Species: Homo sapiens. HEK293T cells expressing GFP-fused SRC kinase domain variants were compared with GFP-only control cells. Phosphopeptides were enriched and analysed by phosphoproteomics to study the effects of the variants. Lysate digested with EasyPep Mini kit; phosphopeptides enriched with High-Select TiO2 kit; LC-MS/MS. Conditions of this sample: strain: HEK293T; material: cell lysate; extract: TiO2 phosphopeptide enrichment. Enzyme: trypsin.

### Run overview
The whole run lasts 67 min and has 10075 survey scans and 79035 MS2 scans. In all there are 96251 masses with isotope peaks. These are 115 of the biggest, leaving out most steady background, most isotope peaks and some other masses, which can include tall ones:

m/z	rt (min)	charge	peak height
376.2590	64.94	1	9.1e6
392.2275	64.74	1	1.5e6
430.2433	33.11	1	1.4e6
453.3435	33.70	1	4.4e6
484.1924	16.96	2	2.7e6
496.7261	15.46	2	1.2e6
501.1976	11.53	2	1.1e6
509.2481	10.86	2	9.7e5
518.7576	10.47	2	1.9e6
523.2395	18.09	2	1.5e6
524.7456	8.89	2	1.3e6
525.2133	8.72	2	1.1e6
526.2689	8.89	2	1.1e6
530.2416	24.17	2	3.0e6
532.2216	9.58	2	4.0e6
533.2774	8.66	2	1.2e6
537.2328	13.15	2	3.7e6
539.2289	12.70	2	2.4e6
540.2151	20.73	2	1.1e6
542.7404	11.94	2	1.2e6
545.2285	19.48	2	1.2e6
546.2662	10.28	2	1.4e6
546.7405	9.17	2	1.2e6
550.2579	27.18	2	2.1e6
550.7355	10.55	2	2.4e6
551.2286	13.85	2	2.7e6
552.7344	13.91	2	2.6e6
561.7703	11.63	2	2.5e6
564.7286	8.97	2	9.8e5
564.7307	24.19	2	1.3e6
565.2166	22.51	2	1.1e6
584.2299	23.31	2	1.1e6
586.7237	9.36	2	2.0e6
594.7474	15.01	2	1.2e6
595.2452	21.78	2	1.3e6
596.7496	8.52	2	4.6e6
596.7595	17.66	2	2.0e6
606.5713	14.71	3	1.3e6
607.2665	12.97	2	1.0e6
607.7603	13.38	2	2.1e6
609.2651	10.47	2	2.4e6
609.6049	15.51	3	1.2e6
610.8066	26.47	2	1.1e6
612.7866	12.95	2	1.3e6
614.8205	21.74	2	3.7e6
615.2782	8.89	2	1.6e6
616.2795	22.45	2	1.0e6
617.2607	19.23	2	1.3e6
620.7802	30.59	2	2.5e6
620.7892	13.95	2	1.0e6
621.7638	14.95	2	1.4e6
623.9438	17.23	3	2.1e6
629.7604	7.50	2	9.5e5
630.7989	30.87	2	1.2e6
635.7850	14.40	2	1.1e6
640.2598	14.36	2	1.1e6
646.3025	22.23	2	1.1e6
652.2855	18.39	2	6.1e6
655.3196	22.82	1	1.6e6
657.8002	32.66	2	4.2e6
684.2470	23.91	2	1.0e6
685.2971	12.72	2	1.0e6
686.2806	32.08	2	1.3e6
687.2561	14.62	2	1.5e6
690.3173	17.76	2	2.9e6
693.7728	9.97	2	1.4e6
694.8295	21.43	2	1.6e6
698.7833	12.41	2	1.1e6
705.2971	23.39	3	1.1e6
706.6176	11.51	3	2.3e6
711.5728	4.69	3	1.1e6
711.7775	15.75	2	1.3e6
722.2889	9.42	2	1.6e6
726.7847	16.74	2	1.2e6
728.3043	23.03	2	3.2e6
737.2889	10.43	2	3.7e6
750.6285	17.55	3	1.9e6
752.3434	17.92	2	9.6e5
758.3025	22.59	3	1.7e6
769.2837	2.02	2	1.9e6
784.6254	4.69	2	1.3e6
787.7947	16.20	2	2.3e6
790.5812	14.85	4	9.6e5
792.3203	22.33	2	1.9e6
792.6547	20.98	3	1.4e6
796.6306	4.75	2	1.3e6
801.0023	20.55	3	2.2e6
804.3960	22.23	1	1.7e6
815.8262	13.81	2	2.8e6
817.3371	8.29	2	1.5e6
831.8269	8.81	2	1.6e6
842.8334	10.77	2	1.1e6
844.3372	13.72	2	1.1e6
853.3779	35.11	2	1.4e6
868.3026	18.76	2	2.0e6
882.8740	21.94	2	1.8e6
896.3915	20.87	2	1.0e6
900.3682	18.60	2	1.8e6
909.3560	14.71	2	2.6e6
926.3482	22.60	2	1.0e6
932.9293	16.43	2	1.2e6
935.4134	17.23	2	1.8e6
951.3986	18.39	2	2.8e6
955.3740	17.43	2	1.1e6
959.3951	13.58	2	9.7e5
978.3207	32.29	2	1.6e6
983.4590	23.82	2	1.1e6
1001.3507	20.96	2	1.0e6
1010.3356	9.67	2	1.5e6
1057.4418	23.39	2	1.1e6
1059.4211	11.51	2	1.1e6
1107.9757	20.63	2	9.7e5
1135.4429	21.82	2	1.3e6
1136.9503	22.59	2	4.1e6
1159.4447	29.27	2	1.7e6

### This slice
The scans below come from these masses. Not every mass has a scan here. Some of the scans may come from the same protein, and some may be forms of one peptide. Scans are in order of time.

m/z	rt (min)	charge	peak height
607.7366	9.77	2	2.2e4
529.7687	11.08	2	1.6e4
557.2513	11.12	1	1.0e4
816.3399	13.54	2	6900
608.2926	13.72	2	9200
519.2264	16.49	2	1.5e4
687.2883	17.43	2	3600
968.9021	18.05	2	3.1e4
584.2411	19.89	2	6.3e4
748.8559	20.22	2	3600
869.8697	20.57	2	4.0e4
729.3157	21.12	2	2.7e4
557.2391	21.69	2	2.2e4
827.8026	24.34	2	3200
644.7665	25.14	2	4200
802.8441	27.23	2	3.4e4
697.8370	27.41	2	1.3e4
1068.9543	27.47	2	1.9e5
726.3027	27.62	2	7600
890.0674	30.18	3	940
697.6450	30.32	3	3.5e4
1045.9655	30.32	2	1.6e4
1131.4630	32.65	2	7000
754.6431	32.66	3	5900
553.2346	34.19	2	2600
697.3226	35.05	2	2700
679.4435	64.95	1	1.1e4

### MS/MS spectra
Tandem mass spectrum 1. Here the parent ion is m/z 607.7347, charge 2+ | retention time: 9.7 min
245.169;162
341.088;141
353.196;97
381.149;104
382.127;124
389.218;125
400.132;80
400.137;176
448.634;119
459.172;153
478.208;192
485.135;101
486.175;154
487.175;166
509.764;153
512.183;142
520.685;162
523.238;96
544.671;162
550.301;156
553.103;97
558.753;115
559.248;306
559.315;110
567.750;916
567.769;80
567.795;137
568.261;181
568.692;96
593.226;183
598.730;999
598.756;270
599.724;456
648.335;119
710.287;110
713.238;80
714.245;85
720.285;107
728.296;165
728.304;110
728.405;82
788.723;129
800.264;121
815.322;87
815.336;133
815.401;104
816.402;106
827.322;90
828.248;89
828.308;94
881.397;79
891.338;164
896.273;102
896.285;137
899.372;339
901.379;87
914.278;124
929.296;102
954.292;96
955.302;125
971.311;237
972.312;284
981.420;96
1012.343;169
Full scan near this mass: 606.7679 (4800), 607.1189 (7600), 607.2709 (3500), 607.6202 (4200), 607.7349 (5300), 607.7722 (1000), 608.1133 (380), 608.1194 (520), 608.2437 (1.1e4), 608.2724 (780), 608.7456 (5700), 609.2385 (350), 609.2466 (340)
Candidate: Y[Phospho]RSPY[Phospho]SGPK (0.98)
Ion assignments: b2-H2O+ (382.127), b2+ (400.137), b6-H2O++ (448.634), a3+ (459.172), b3+ (487.175), p-H3PO4++ (558.753), p-H2O++ (598.730), y6-H2O+ (710.287), y6+ (728.304), y7+ (815.336), b6-H2O+ (896.273), b6+ (914.278), b7-NH3+ (954.292), b7+ (971.311), b7+ 13C (972.312)

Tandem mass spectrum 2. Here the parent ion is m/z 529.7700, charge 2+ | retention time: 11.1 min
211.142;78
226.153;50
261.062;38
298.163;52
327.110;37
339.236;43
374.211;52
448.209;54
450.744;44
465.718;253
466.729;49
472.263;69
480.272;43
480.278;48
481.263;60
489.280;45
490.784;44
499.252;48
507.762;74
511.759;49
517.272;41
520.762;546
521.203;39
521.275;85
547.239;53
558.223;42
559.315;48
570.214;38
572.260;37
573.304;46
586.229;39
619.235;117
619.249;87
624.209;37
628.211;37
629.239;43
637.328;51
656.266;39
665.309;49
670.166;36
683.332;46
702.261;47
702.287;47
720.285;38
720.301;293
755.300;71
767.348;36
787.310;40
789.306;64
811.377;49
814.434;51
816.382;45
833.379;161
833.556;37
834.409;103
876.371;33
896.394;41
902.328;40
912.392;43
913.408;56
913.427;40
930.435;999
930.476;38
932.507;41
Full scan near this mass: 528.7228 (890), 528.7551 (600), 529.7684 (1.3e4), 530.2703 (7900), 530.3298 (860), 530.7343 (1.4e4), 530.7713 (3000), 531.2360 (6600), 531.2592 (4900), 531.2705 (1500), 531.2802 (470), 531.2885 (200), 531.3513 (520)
Candidate: KPLTY[Phospho]QTK (0.95)
Ion assignments: int PL (211.142), b2+ (226.153), b3+ (339.236), b7-NH3++ (448.209), y7++ (465.718), p-H2O++ (520.762), int LTY[Phospho]Q (586.229), y4+ (619.249), b5-H2O+ (665.309), y5-H2O+ (702.287), y5+ (720.301), b6+ (811.377), y6+ (833.379), y7-NH3+ (913.408), y7+ (930.435)

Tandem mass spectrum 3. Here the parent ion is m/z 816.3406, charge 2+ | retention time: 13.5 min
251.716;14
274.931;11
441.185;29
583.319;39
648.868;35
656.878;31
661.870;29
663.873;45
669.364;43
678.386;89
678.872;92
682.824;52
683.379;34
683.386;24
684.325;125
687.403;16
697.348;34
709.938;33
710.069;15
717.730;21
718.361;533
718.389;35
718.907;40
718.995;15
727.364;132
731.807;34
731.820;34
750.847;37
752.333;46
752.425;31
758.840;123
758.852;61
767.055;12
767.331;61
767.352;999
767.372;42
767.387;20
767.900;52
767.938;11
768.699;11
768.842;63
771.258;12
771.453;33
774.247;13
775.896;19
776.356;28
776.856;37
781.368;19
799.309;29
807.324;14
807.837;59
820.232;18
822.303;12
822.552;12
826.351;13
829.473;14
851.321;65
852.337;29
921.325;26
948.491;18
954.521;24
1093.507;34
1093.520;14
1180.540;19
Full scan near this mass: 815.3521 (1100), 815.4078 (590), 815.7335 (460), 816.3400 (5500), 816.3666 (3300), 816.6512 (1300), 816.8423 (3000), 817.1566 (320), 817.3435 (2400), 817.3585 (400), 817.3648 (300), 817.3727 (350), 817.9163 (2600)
Candidate: not identified

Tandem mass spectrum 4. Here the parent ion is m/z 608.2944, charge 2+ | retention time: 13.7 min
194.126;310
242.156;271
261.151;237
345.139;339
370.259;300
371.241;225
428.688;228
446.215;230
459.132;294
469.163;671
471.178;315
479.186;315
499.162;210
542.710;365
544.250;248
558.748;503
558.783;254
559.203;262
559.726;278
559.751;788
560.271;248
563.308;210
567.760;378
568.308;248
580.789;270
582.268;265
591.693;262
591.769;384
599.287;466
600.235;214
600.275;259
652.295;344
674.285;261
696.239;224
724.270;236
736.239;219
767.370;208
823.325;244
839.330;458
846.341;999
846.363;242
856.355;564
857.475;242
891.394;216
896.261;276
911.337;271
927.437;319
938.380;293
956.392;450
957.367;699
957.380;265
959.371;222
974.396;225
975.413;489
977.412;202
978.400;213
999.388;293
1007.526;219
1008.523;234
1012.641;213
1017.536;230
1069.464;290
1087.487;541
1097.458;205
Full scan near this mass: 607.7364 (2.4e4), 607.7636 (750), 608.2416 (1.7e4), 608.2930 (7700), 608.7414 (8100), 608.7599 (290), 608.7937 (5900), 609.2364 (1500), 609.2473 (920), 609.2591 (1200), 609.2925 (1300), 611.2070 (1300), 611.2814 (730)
Candidate: KLQEY[Phospho]NVGGK (0.99)
Ion assignments: y3+ (261.151), b6++ (428.688), y8-NH3++ (479.186), y9++ (544.250), p-H2O++ (599.287), b6-NH3+ (839.330), y7+ (846.341), b6+ (856.355), y8-H2O+ (956.392), y8-NH3+ (957.367), y8+ (974.396), b9+ (1069.464), y9+ (1087.487)

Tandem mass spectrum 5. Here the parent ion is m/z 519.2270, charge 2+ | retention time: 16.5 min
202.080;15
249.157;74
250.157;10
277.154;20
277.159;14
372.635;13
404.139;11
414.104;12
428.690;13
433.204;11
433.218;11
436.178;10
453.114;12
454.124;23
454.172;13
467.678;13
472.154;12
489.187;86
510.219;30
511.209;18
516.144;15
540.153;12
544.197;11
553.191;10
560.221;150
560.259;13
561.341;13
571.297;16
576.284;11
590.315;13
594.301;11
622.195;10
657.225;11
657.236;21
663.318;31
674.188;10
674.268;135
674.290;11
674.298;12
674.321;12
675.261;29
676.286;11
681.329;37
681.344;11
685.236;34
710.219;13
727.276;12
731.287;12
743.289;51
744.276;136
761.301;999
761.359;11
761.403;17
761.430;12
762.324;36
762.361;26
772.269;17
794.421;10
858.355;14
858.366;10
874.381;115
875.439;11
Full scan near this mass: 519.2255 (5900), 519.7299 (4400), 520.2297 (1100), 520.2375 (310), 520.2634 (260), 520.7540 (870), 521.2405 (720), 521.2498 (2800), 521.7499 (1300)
Candidate: YLSNAY[Phospho]AR (0.99)
Ion assignments: a2+ (249.157), b2+ (277.154), y6-NH3++ (372.635), y7-H2O++ (428.690), y3-NH3+ (472.154), y3+ (489.187), p-H2O++ (510.219), y4+ (560.221), y5-NH3+ (657.236), y5+ (674.268), y6-H2O+ (743.289), y6-NH3+ (744.276), y6+ (761.301), y7+ (874.381)

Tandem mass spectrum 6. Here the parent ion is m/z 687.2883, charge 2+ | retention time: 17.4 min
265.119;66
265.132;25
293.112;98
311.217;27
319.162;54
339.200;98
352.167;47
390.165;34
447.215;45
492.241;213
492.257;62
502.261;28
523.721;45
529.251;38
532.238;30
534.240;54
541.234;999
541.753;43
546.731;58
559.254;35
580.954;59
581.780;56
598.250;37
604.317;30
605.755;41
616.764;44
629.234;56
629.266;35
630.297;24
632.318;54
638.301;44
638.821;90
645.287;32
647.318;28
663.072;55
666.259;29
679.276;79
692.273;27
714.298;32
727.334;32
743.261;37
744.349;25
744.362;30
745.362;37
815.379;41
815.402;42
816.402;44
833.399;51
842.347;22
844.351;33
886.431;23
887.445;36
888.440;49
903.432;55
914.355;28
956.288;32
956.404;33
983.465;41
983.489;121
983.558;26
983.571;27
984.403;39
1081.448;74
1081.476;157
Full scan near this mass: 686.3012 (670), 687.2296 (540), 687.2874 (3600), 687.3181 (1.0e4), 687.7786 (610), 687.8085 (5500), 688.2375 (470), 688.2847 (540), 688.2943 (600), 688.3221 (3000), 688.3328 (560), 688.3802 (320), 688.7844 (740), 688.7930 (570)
Candidate: YEPAAVS[Phospho]EQGDK (0.99)
Ion assignments: a2+ (265.119), b2+ (293.112), y3+ (319.162), int PAAV (339.200), b3+ (390.165), y4+ (447.215), y10-H3PO4++ (492.241), b5+ (532.238), y10++ (541.234), y11++ (605.755), p-H3PO4++ (638.301), y6-H3PO4+ (645.287), y6+ (743.261), y7-H3PO4+ (744.349), y8-H3PO4+ (815.379), y9-H3PO4+ (886.431), y10-H3PO4+ (983.489), y9+ (984.403), y10+ (1081.448)

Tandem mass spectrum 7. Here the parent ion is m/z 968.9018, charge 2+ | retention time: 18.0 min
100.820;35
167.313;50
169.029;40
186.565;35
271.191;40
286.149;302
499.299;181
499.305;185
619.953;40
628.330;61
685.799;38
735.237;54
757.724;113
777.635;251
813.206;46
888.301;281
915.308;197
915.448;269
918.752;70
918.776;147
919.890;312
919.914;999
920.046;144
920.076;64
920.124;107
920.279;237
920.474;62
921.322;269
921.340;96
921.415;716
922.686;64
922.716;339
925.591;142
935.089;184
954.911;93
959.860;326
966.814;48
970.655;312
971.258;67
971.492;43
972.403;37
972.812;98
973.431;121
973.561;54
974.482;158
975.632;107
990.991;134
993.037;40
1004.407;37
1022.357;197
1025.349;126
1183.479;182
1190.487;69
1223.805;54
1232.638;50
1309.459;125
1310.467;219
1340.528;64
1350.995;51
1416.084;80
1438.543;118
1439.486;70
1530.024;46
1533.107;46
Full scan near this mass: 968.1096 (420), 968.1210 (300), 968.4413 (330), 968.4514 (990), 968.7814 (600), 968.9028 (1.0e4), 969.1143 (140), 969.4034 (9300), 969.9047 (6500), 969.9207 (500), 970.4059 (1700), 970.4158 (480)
Candidate: [Gln->pyro-Glu]-QAREES[Phospho]EESEAEPVQR (0.80); else [Gln->pyro-Glu]-QAREESEES[Phospho]EAEPVQR (0.05)
The site of the modification is ambiguous.
Ion assignments (top candidate): y2-NH3+ (286.149), y4+ (499.299), y5+ (628.330), y8+ (915.448), p-H3PO4++ (919.914), b8+ (1022.357), b11+ (1309.459), y11+ (1340.528)

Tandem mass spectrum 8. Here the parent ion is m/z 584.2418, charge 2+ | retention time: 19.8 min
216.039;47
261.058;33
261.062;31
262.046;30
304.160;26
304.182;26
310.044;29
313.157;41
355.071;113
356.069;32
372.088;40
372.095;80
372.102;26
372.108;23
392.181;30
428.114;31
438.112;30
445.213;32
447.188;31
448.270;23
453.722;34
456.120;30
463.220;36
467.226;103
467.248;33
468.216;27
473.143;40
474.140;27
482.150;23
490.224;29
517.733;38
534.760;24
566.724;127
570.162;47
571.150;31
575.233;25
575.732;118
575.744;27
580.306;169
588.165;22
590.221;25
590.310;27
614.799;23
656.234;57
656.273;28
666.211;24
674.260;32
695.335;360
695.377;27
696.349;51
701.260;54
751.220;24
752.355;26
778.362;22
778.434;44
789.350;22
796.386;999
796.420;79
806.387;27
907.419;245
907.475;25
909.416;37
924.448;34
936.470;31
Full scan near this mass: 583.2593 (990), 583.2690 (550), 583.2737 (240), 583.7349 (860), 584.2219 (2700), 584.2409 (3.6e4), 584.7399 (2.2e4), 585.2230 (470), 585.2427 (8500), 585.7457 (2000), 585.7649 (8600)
Candidate: Y[Phospho]QTDLYER (0.99)
Ion assignments: a1+ (216.039), y2+ (304.160), b2-NH3+ (355.071), b2+ (372.095), int DLY (392.181), y7-H2O++ (453.722), b3-NH3+ (456.120), y3+ (467.226), b3+ (473.143), b4-H2O+ (570.162), b4-NH3+ (571.150), p-H2O++ (575.233), p-NH3++ (575.732), y4+ (580.306), b4+ (588.165), y5+ (695.335), b5+ (701.260), y6-H2O+ (778.362), y6+ (796.386), y7-NH3+ (907.419), y7+ (924.448)

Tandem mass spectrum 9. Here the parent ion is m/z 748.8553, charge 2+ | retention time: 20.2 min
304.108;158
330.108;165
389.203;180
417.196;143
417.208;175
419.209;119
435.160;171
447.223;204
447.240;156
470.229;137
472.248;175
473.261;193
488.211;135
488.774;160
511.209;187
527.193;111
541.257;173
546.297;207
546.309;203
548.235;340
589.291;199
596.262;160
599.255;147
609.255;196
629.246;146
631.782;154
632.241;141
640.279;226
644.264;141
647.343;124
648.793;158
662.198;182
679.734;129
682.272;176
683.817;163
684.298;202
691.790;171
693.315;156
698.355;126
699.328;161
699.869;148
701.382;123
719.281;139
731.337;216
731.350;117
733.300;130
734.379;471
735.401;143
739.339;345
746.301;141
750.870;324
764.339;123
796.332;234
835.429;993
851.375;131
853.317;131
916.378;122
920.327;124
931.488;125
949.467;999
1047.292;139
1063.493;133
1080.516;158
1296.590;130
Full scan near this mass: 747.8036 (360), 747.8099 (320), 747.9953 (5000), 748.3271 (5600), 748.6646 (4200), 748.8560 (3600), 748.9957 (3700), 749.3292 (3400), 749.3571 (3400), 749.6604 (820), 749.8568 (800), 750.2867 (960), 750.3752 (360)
Candidate: LSSEMNTSTVNSAR (0.99)
Ion assignments: a4+ (389.203), b4+ (417.196), y4+ (447.223), y5+ (546.297), b5+ (548.235), y12-NH3++ (640.279), b6-H2O+ (644.264), y6+ (647.343), y12++ (648.793), y7+ (734.379), b7-NH3+ (746.301), y8+ (835.429), y9+ (949.467), y10-NH3+ (1063.493), y10+ (1080.516), y12+ (1296.590)

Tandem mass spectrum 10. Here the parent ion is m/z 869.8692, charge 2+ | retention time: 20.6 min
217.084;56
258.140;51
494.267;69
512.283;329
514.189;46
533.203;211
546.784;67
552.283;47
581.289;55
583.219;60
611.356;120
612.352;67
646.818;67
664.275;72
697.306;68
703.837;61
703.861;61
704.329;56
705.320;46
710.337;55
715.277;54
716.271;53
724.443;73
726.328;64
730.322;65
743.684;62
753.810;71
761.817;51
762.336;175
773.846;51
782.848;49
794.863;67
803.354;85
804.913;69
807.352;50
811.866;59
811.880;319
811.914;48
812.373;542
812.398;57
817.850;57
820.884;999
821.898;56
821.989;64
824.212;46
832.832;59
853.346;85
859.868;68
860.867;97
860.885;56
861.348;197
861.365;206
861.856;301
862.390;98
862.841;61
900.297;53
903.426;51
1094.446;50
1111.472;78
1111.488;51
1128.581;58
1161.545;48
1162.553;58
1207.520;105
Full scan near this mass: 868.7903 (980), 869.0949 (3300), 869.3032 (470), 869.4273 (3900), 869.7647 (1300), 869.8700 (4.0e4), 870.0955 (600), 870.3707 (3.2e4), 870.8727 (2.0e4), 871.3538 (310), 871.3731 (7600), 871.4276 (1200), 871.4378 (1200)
Candidate: SENNS[Phospho]SNSDIVHVEK (0.35); else SENNSS[Phospho]NSDIVHVEK (0.25); else SENNSSNS[Phospho]DIVHVEK (0.20); else S[Phospho]ENNSSNSDIVHVEK (0.05)
The site of the modification is ambiguous.
Ion assignments (top candidate): b2+ (217.084), y4+ (512.283), b5-H3PO4+ (514.189), y5+ (611.356), b7-H3PO4+ (715.277), y6+ (724.443), y14-NH3++ (817.850), p-H3PO4++ (820.884), p-H2O++ (860.867), p-NH3++ (861.348), p-NH3++ 13C (861.856)

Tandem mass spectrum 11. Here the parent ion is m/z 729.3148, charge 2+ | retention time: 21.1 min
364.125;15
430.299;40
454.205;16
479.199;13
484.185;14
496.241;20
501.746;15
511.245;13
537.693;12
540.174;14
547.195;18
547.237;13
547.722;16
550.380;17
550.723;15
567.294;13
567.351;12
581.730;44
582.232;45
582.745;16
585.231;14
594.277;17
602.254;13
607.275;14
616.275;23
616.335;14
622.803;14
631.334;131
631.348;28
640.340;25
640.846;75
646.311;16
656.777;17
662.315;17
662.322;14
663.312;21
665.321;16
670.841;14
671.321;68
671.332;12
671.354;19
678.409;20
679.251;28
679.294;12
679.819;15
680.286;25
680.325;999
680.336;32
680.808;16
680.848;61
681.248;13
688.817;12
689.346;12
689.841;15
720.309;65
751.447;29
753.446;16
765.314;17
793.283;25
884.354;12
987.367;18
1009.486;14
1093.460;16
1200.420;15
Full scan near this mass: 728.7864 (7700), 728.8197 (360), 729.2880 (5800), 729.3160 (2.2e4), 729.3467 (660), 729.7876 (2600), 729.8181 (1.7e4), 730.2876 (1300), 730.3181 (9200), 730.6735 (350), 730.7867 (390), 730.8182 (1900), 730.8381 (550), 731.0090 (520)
Candidate: S[Phospho]RESS[Phospho]PSHGLLK (0.65); else SRES[Phospho]S[Phospho]PSHGLLK (0.20); else S[Phospho]RES[Phospho]SPSHGLLK (0.05)
The site of the modification is ambiguous.
Ion assignments (top candidate): y4+ (430.299), b4+ (540.174), b10-H3PO4++ (550.723), y5+ (567.351), b11-H3PO4++ (607.275), p-H3PO4++ (680.325), p-H2O++ (720.309), y7+ (751.447), b7-H3PO4+ (793.283), b9-H3PO4+ (987.367)

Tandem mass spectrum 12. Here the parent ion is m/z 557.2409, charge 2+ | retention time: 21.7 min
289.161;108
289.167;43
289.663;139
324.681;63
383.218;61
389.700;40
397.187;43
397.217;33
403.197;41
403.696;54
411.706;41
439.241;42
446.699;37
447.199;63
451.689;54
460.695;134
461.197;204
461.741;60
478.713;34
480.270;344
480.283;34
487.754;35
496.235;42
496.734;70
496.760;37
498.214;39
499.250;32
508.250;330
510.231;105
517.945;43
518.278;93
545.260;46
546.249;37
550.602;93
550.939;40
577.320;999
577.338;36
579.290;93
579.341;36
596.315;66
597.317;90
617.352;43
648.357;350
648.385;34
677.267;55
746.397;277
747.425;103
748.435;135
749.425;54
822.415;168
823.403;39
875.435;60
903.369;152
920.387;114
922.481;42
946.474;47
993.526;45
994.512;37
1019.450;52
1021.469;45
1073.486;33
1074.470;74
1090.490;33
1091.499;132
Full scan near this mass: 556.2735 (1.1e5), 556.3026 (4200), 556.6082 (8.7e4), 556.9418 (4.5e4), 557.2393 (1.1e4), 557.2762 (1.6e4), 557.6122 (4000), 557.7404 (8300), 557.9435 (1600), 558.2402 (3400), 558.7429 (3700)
Candidate: S[Phospho]AEEVEEIK (0.90)
Ion assignments: b5-H3PO4+ (498.214), p-H3PO4++ (508.250), y4+ (518.278), y5+ (617.352), y6+ (746.397), y7+ (875.435), y8+ (946.474)

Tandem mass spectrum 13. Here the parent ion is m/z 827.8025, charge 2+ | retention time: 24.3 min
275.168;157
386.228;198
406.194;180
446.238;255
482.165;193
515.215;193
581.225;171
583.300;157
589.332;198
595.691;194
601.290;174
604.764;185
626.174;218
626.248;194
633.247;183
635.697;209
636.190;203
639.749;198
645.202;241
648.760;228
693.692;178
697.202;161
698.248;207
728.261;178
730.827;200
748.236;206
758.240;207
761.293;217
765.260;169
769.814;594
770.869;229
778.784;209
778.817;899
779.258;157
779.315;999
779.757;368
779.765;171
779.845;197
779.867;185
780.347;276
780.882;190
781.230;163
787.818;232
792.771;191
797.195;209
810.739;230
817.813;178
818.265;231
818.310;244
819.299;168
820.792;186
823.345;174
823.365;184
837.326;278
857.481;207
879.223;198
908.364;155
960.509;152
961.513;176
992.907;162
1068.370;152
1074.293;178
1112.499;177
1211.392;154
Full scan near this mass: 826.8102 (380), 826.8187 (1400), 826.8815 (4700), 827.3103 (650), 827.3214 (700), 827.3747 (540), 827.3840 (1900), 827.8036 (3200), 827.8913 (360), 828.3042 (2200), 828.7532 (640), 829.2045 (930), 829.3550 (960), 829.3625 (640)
Candidate: YPS[Phospho]FGDASS[Phospho]HPSSR (0.50); else YPS[Phospho]FGDAS[Phospho]SHPSSR (0.25); else Y[Phospho]PSFGDASS[Phospho]HPSSR (0.10)
The site of the modification is ambiguous.
Ion assignments (top candidate): y4+ (446.238), y5+ (583.300), y12-H3PO4++ (648.760), p-H3PO4++ (778.817), p-H3PO4++ 13C (779.315), p-NH3++ (819.299), y7+ (837.326), y8+ (908.364)

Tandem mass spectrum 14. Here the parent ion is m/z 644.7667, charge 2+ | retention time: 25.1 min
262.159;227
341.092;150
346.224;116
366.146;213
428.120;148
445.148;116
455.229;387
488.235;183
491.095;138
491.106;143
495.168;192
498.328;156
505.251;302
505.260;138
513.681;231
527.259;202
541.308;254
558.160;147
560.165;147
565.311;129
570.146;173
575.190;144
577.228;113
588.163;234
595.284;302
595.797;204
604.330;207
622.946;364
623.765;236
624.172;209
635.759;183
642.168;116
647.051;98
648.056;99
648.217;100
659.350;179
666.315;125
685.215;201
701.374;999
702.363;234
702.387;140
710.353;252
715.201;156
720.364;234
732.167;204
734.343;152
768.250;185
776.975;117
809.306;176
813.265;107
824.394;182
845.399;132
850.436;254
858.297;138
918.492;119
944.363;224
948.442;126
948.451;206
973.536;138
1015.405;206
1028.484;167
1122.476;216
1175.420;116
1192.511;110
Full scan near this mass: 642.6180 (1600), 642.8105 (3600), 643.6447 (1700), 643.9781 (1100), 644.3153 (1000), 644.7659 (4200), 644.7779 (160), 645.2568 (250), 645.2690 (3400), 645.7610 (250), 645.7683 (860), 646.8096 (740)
Candidate: PY[Phospho]SC[Carbamidomethyl]PVC[Carbamidomethyl]GLR (0.99)
Ion assignments: b2+ (341.092), b3+ (428.120), y4-NH3+ (488.235), int Y[Phospho]SC[Carbamidomethyl] (491.106), y4+ (505.251), b4-H2O+ (570.146), b4+ (588.163), y5+ (604.330), p-H2O++ (635.759), b5+ (685.215), y6+ (701.374), y8+ (948.442)

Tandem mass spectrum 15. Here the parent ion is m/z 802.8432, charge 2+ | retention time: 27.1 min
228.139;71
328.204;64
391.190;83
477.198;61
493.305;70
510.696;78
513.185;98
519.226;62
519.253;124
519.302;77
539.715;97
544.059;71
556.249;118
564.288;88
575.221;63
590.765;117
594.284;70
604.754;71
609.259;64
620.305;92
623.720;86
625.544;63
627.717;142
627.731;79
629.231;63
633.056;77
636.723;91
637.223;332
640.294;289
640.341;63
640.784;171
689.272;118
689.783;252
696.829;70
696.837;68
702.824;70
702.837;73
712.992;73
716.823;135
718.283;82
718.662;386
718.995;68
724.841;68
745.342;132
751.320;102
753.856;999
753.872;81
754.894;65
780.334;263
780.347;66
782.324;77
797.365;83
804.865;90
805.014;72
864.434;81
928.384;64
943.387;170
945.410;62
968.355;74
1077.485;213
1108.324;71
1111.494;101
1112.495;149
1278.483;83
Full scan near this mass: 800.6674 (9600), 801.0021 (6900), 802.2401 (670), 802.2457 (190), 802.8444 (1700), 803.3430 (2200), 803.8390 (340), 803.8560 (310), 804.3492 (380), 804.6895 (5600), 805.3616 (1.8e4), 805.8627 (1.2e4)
Candidate: NLVS[Phospho]PAYC[Carbamidomethyl]TQESR (0.99)
Ion assignments: y3+ (391.190), y4+ (519.253), y9++ (556.249), y10-H3PO4++ (590.765), y5+ (620.305), y11-H3PO4++ (640.294), y11++ (689.272), y12-H3PO4++ (696.829), p-H3PO4++ (753.856), y6+ (780.334), y7+ (943.387), b8-NH3+ (968.355), y9+ (1111.494), y10+ (1278.483)

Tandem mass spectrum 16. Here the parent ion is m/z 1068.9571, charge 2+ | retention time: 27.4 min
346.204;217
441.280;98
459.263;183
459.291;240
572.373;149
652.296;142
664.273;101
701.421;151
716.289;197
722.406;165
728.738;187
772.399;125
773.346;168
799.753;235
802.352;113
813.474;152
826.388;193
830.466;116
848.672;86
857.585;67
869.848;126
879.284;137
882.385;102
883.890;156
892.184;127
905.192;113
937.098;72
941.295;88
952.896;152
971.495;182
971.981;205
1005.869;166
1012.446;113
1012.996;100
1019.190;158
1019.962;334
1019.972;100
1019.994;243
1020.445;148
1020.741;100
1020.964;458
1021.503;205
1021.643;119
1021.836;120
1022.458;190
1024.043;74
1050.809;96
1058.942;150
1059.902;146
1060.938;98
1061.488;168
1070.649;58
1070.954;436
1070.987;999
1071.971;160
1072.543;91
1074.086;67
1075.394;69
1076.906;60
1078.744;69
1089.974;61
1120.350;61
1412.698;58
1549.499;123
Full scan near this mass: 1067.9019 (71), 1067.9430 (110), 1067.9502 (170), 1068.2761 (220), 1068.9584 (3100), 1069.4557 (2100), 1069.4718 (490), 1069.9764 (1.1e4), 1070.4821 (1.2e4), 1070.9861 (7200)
Candidate: S[Phospho]LKESEQES[Phospho]EEEILAQK (0.45); else S[Phospho]LKES[Phospho]EQESEEEILAQK (0.30); else SLKES[Phospho]EQES[Phospho]EEEILAQK (0.15)
The site of the modification is ambiguous.
Ion assignments (top candidate): y3+ (346.204), y4-H2O+ (441.280), y4+ (459.291), y5+ (572.373), y6+ (701.421), y7+ (830.466), p-H3PO4++ (1019.962)

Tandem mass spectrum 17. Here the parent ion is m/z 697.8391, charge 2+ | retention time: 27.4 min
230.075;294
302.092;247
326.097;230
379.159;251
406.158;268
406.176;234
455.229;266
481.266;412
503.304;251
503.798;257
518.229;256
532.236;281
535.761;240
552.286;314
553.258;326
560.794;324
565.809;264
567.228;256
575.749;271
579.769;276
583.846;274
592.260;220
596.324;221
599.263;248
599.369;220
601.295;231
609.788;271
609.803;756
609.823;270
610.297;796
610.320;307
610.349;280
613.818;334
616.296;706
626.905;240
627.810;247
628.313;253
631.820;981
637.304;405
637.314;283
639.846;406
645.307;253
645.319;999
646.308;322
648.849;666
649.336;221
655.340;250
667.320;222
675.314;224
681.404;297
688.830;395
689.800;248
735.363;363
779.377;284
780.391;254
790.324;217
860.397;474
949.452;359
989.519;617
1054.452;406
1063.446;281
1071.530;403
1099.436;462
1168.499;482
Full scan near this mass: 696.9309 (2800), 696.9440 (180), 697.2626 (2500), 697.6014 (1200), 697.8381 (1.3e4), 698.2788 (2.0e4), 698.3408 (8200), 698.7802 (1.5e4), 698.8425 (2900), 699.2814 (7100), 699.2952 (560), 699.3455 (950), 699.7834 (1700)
Candidate: LLGGTRT[Phospho]PINDAS (0.55); else LLGGT[Phospho]RTPINDAS (0.40)
The site of the modification is ambiguous.
Ion assignments (top candidate): y4+ (406.158), b10-H3PO4++ (503.304), y11-H3PO4++ (535.761), b10++ (552.286), y11-H2O++ (575.749), b12-H3PO4++ (596.324), y6-NH3+ (599.263), b11-NH3++ (601.295), b11++ (609.803), y6+ (616.296), b12++ (645.319), p-H3PO4++ (648.849), b7-H3PO4+ (681.404), p-H2O++ (688.830), b7+ (779.377), b9+ (989.519), y9+ (1054.452), y11+ (1168.499)

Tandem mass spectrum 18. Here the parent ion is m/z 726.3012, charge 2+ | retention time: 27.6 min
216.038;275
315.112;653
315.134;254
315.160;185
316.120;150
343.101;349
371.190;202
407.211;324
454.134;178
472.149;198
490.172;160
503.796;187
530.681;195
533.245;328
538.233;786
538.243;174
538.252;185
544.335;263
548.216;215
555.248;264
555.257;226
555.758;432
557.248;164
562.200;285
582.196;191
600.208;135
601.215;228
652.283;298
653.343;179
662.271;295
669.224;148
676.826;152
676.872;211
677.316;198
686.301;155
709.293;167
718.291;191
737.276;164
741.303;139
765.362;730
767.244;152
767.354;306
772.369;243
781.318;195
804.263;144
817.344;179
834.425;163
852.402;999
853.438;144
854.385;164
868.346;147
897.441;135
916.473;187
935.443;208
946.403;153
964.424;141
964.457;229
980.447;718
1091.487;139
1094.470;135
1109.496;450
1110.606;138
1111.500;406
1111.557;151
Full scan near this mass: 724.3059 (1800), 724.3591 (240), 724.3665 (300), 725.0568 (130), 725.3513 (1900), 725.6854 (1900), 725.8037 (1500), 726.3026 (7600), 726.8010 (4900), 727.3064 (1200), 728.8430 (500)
Candidate: Y[Phospho]VEQSNLMMEK (0.99)
Ion assignments: a1+ (216.038), a2+ (315.112), b2+ (343.101), b3-H2O+ (454.134), b3+ (472.149), y4+ (538.233), y9++ (555.248), b4-H2O+ (582.196), b4+ (600.208), b5-H2O+ (669.224), p-H3PO4++ (677.316), y6+ (765.362), y7+ (852.402), y8+ (980.447), y9-H2O+ (1091.487), y9+ (1109.496)

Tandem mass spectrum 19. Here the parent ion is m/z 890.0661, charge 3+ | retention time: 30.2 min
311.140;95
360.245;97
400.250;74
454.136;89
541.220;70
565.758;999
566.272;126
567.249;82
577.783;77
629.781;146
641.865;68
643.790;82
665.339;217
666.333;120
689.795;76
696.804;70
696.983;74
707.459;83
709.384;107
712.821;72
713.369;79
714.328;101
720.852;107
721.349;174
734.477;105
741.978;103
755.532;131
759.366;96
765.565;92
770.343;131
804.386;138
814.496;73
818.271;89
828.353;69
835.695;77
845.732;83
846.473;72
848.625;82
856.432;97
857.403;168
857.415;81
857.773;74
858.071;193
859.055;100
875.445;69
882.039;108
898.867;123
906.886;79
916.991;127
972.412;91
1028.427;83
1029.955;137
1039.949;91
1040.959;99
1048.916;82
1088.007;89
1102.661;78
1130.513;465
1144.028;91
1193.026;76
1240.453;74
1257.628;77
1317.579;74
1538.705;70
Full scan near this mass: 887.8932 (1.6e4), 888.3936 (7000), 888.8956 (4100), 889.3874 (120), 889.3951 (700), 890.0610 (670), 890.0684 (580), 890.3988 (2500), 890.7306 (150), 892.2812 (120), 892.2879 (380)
Candidate: EGVILTNESAAS[Phospho]TGQPDNDVTEGQR (0.45); else EGVILTNES[Phospho]AASTGQPDNDVTEGQR (0.30); else EGVILTNESAAST[Phospho]GQPDNDVTEGQR (0.10)
The site of the modification is ambiguous.
Ion assignments (top candidate): int S[Phospho]TGQ (454.136), y10++ (565.758), y11++ (629.781), b7-H2O+ (709.384), y7+ (804.386), b8+ (856.432), p-H3PO4+++ (857.403), y17++ (906.886), y19++ (1028.427), y20-H3PO4++ (1029.955), y10+ (1130.513)

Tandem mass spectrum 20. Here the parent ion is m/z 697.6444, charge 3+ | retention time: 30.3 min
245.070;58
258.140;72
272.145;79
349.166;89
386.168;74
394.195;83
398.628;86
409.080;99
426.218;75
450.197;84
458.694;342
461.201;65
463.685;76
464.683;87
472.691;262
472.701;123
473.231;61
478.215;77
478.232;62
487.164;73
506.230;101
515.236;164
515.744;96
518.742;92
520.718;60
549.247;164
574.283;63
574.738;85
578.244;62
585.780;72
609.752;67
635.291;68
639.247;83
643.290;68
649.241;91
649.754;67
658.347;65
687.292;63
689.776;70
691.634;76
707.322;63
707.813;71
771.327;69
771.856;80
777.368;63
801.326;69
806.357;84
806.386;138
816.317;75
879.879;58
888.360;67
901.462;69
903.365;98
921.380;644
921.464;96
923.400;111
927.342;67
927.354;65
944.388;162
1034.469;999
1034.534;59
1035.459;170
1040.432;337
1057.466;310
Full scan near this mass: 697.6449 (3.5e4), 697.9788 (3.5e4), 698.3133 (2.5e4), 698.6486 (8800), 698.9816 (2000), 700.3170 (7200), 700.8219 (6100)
Candidate: QDTKY[Phospho]DLILDEQAEDSK (0.99)
Ion assignments: y3+ (349.166), y8++ (461.201), b7-H2O++ (463.685), b7++ (472.691), b4+ (473.231), y4+ (478.215), int KY[Phospho]D (487.164), b8-NH3++ (520.718), y5+ (549.247), y10++ (574.283), b9++ (585.780), b10++ (643.290), p-H2O+++ (691.634), b11++ (707.813), y13-NH3++ (801.326), y7+ (806.357), y8-H2O+ (903.365), y8+ (921.380), b7-NH3+ (927.354), b7+ (944.388), y9+ (1034.469), b8-NH3+ (1040.432), b8+ (1057.466)

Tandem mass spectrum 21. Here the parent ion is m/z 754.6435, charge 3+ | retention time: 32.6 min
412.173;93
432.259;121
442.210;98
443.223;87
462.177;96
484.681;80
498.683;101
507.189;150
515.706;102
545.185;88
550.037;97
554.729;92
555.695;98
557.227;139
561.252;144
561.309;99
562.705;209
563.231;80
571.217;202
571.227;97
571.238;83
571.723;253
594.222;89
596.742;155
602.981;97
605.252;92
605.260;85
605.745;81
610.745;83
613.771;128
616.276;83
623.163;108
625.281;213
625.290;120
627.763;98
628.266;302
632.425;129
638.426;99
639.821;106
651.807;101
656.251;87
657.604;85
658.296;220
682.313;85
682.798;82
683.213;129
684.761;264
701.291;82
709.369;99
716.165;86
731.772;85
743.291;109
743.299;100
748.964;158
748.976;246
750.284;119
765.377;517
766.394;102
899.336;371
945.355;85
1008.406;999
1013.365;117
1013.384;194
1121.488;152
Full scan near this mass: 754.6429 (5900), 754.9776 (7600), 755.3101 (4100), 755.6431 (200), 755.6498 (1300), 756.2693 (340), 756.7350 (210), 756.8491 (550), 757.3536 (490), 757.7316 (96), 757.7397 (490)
Candidate: GNHETDNMNQIY[Phospho]GFEGEVK (0.90)
Ion assignments: b9-NH3++ (498.683), b9++ (507.189), y9++ (561.252), b10-NH3++ (562.705), b10++ (571.217), b10++ 13C (571.723), y10-H2O++ (616.276), y10++ (625.281), b11++ (627.763), y11++ (682.313), p-NH3+++ (748.964), b7-H2O+ (750.284), y7+ (765.377), b8+ (899.336), y8+ (1008.406), b9+ (1013.365), y9+ (1121.488)

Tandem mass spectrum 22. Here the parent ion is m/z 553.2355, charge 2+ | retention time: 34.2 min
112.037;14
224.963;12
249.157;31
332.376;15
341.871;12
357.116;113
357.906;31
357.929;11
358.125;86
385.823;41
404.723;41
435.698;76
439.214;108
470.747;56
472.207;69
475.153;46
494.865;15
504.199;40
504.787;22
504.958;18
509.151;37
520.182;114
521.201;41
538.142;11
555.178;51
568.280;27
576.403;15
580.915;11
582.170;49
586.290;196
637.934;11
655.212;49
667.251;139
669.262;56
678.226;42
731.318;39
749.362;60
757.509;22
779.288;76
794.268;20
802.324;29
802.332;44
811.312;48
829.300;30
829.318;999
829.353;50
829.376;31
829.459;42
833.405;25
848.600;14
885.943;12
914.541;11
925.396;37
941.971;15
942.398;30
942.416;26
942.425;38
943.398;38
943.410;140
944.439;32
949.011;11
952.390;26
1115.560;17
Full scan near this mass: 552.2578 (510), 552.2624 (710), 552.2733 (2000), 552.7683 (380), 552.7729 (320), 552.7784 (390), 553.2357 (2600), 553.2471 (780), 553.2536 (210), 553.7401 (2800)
Candidate: YIY[Phospho]FYEK (0.90)
Ion assignments: a2+ (249.157), y3+ (439.214), b3+ (520.182), y4-H2O+ (568.280), y4+ (586.290), b4+ (667.251), y5-H2O+ (811.312), y5+ (829.318), y6+ (942.398)

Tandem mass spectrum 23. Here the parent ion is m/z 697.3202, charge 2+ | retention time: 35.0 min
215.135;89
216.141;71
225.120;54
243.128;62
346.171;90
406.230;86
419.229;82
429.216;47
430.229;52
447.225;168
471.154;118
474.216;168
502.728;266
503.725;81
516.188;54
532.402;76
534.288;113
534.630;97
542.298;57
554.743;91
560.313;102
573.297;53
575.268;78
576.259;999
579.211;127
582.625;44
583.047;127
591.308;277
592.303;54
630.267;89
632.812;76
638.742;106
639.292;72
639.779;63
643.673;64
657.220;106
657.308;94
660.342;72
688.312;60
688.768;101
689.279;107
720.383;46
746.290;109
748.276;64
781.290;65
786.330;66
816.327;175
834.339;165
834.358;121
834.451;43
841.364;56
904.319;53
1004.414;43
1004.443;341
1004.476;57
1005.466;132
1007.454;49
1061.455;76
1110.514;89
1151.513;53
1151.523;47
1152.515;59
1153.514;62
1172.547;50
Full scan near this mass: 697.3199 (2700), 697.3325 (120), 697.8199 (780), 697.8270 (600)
Candidate: EIFGLY[Phospho]GQTTGK (0.90)
Ion assignments: b2-H2O+ (225.120), y4+ (406.230), a4+ (419.229), b4-H2O+ (429.216), b4+ (447.225), y8++ (474.216), y9++ (502.728), y5+ (534.288), b5-H2O+ (542.298), b5+ (560.313), y6-H2O+ (573.297), y10++ (576.259), y6+ (591.308), p-H2O++ (688.312), y7-H2O+ (816.327), y7+ (834.339), y9+ (1004.443), y10+ (1151.513), y10+ 13C (1152.515), y10+ 13C2 (1153.514)

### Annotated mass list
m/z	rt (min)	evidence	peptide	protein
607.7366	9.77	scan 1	Y[Phospho]RSPY[Phospho]SGPK	RBM39
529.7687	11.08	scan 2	KPLTY[Phospho]QTK	CHTF18
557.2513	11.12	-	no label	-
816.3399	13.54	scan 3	no label	-
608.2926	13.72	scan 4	KLQEY[Phospho]NVGGK	BAG6
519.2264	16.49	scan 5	YLSNAY[Phospho]AR	CLIC1
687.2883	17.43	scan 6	YEPAAVS[Phospho]EQGDK	ATP1A1
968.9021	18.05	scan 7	[Gln->pyro-Glu]-QAREES[Phospho]EESEAEPVQR (site uncertain)	HIRIP3
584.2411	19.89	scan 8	Y[Phospho]QTDLYER	PPIL4
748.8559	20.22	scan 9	LSSEMNTSTVNSAR	LMNB1
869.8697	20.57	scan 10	SENNS[Phospho]SNSDIVHVEK (site uncertain)	BCL2L13
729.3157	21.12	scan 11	S[Phospho]RESS[Phospho]PSHGLLK (site uncertain)	VCPIP1
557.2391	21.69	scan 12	S[Phospho]AEEVEEIK	PPIL4
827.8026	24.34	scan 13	YPS[Phospho]FGDASS[Phospho]HPSSR (site uncertain)	FRS2
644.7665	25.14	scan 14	PY[Phospho]SC[Carbamidomethyl]PVC[Carbamidomethyl]GLR	PATZ1
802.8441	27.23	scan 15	NLVS[Phospho]PAYC[Carbamidomethyl]TQESR	TXLNG
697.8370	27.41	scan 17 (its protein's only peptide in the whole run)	LLGGTRT[Phospho]PINDAS (site uncertain)	SLC35F6 (rests on one peptide)
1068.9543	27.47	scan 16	S[Phospho]LKESEQES[Phospho]EEEILAQK (site uncertain)	HIRIP3
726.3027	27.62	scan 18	Y[Phospho]VEQSNLMMEK	FKBP15
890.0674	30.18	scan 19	EGVILTNESAAS[Phospho]TGQPDNDVTEGQR (site uncertain)	NSUN2
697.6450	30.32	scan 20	QDTKY[Phospho]DLILDEQAEDSK	PPIL4
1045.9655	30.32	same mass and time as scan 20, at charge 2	QDTKY[Phospho]DLILDEQAEDSK	PPIL4
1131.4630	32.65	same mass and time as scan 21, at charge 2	GNHETDNMNQIY[Phospho]GFEGEVK	PPP5C
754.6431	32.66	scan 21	GNHETDNMNQIY[Phospho]GFEGEVK	PPP5C
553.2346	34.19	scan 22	YIY[Phospho]FYEK	VPS35
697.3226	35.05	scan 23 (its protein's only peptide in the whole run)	EIFGLY[Phospho]GQTTGK	SAR1A (rests on one peptide)
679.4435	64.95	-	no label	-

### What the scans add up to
- Scans 7 and 16: 2 peptides of HIRA-interacting protein 3 (HIRIP3, Q9BW71). These scans cover residues 191-206 and 219-235 of its 556 residues.
- Scans 8, 12 and 20: 3 peptides of Peptidyl-prolyl cis-trans isomerase-like 4 (PPIL4, Q8WUA2). These scans cover residues 204-212, 359-375 and 461-468 of its 492 residues.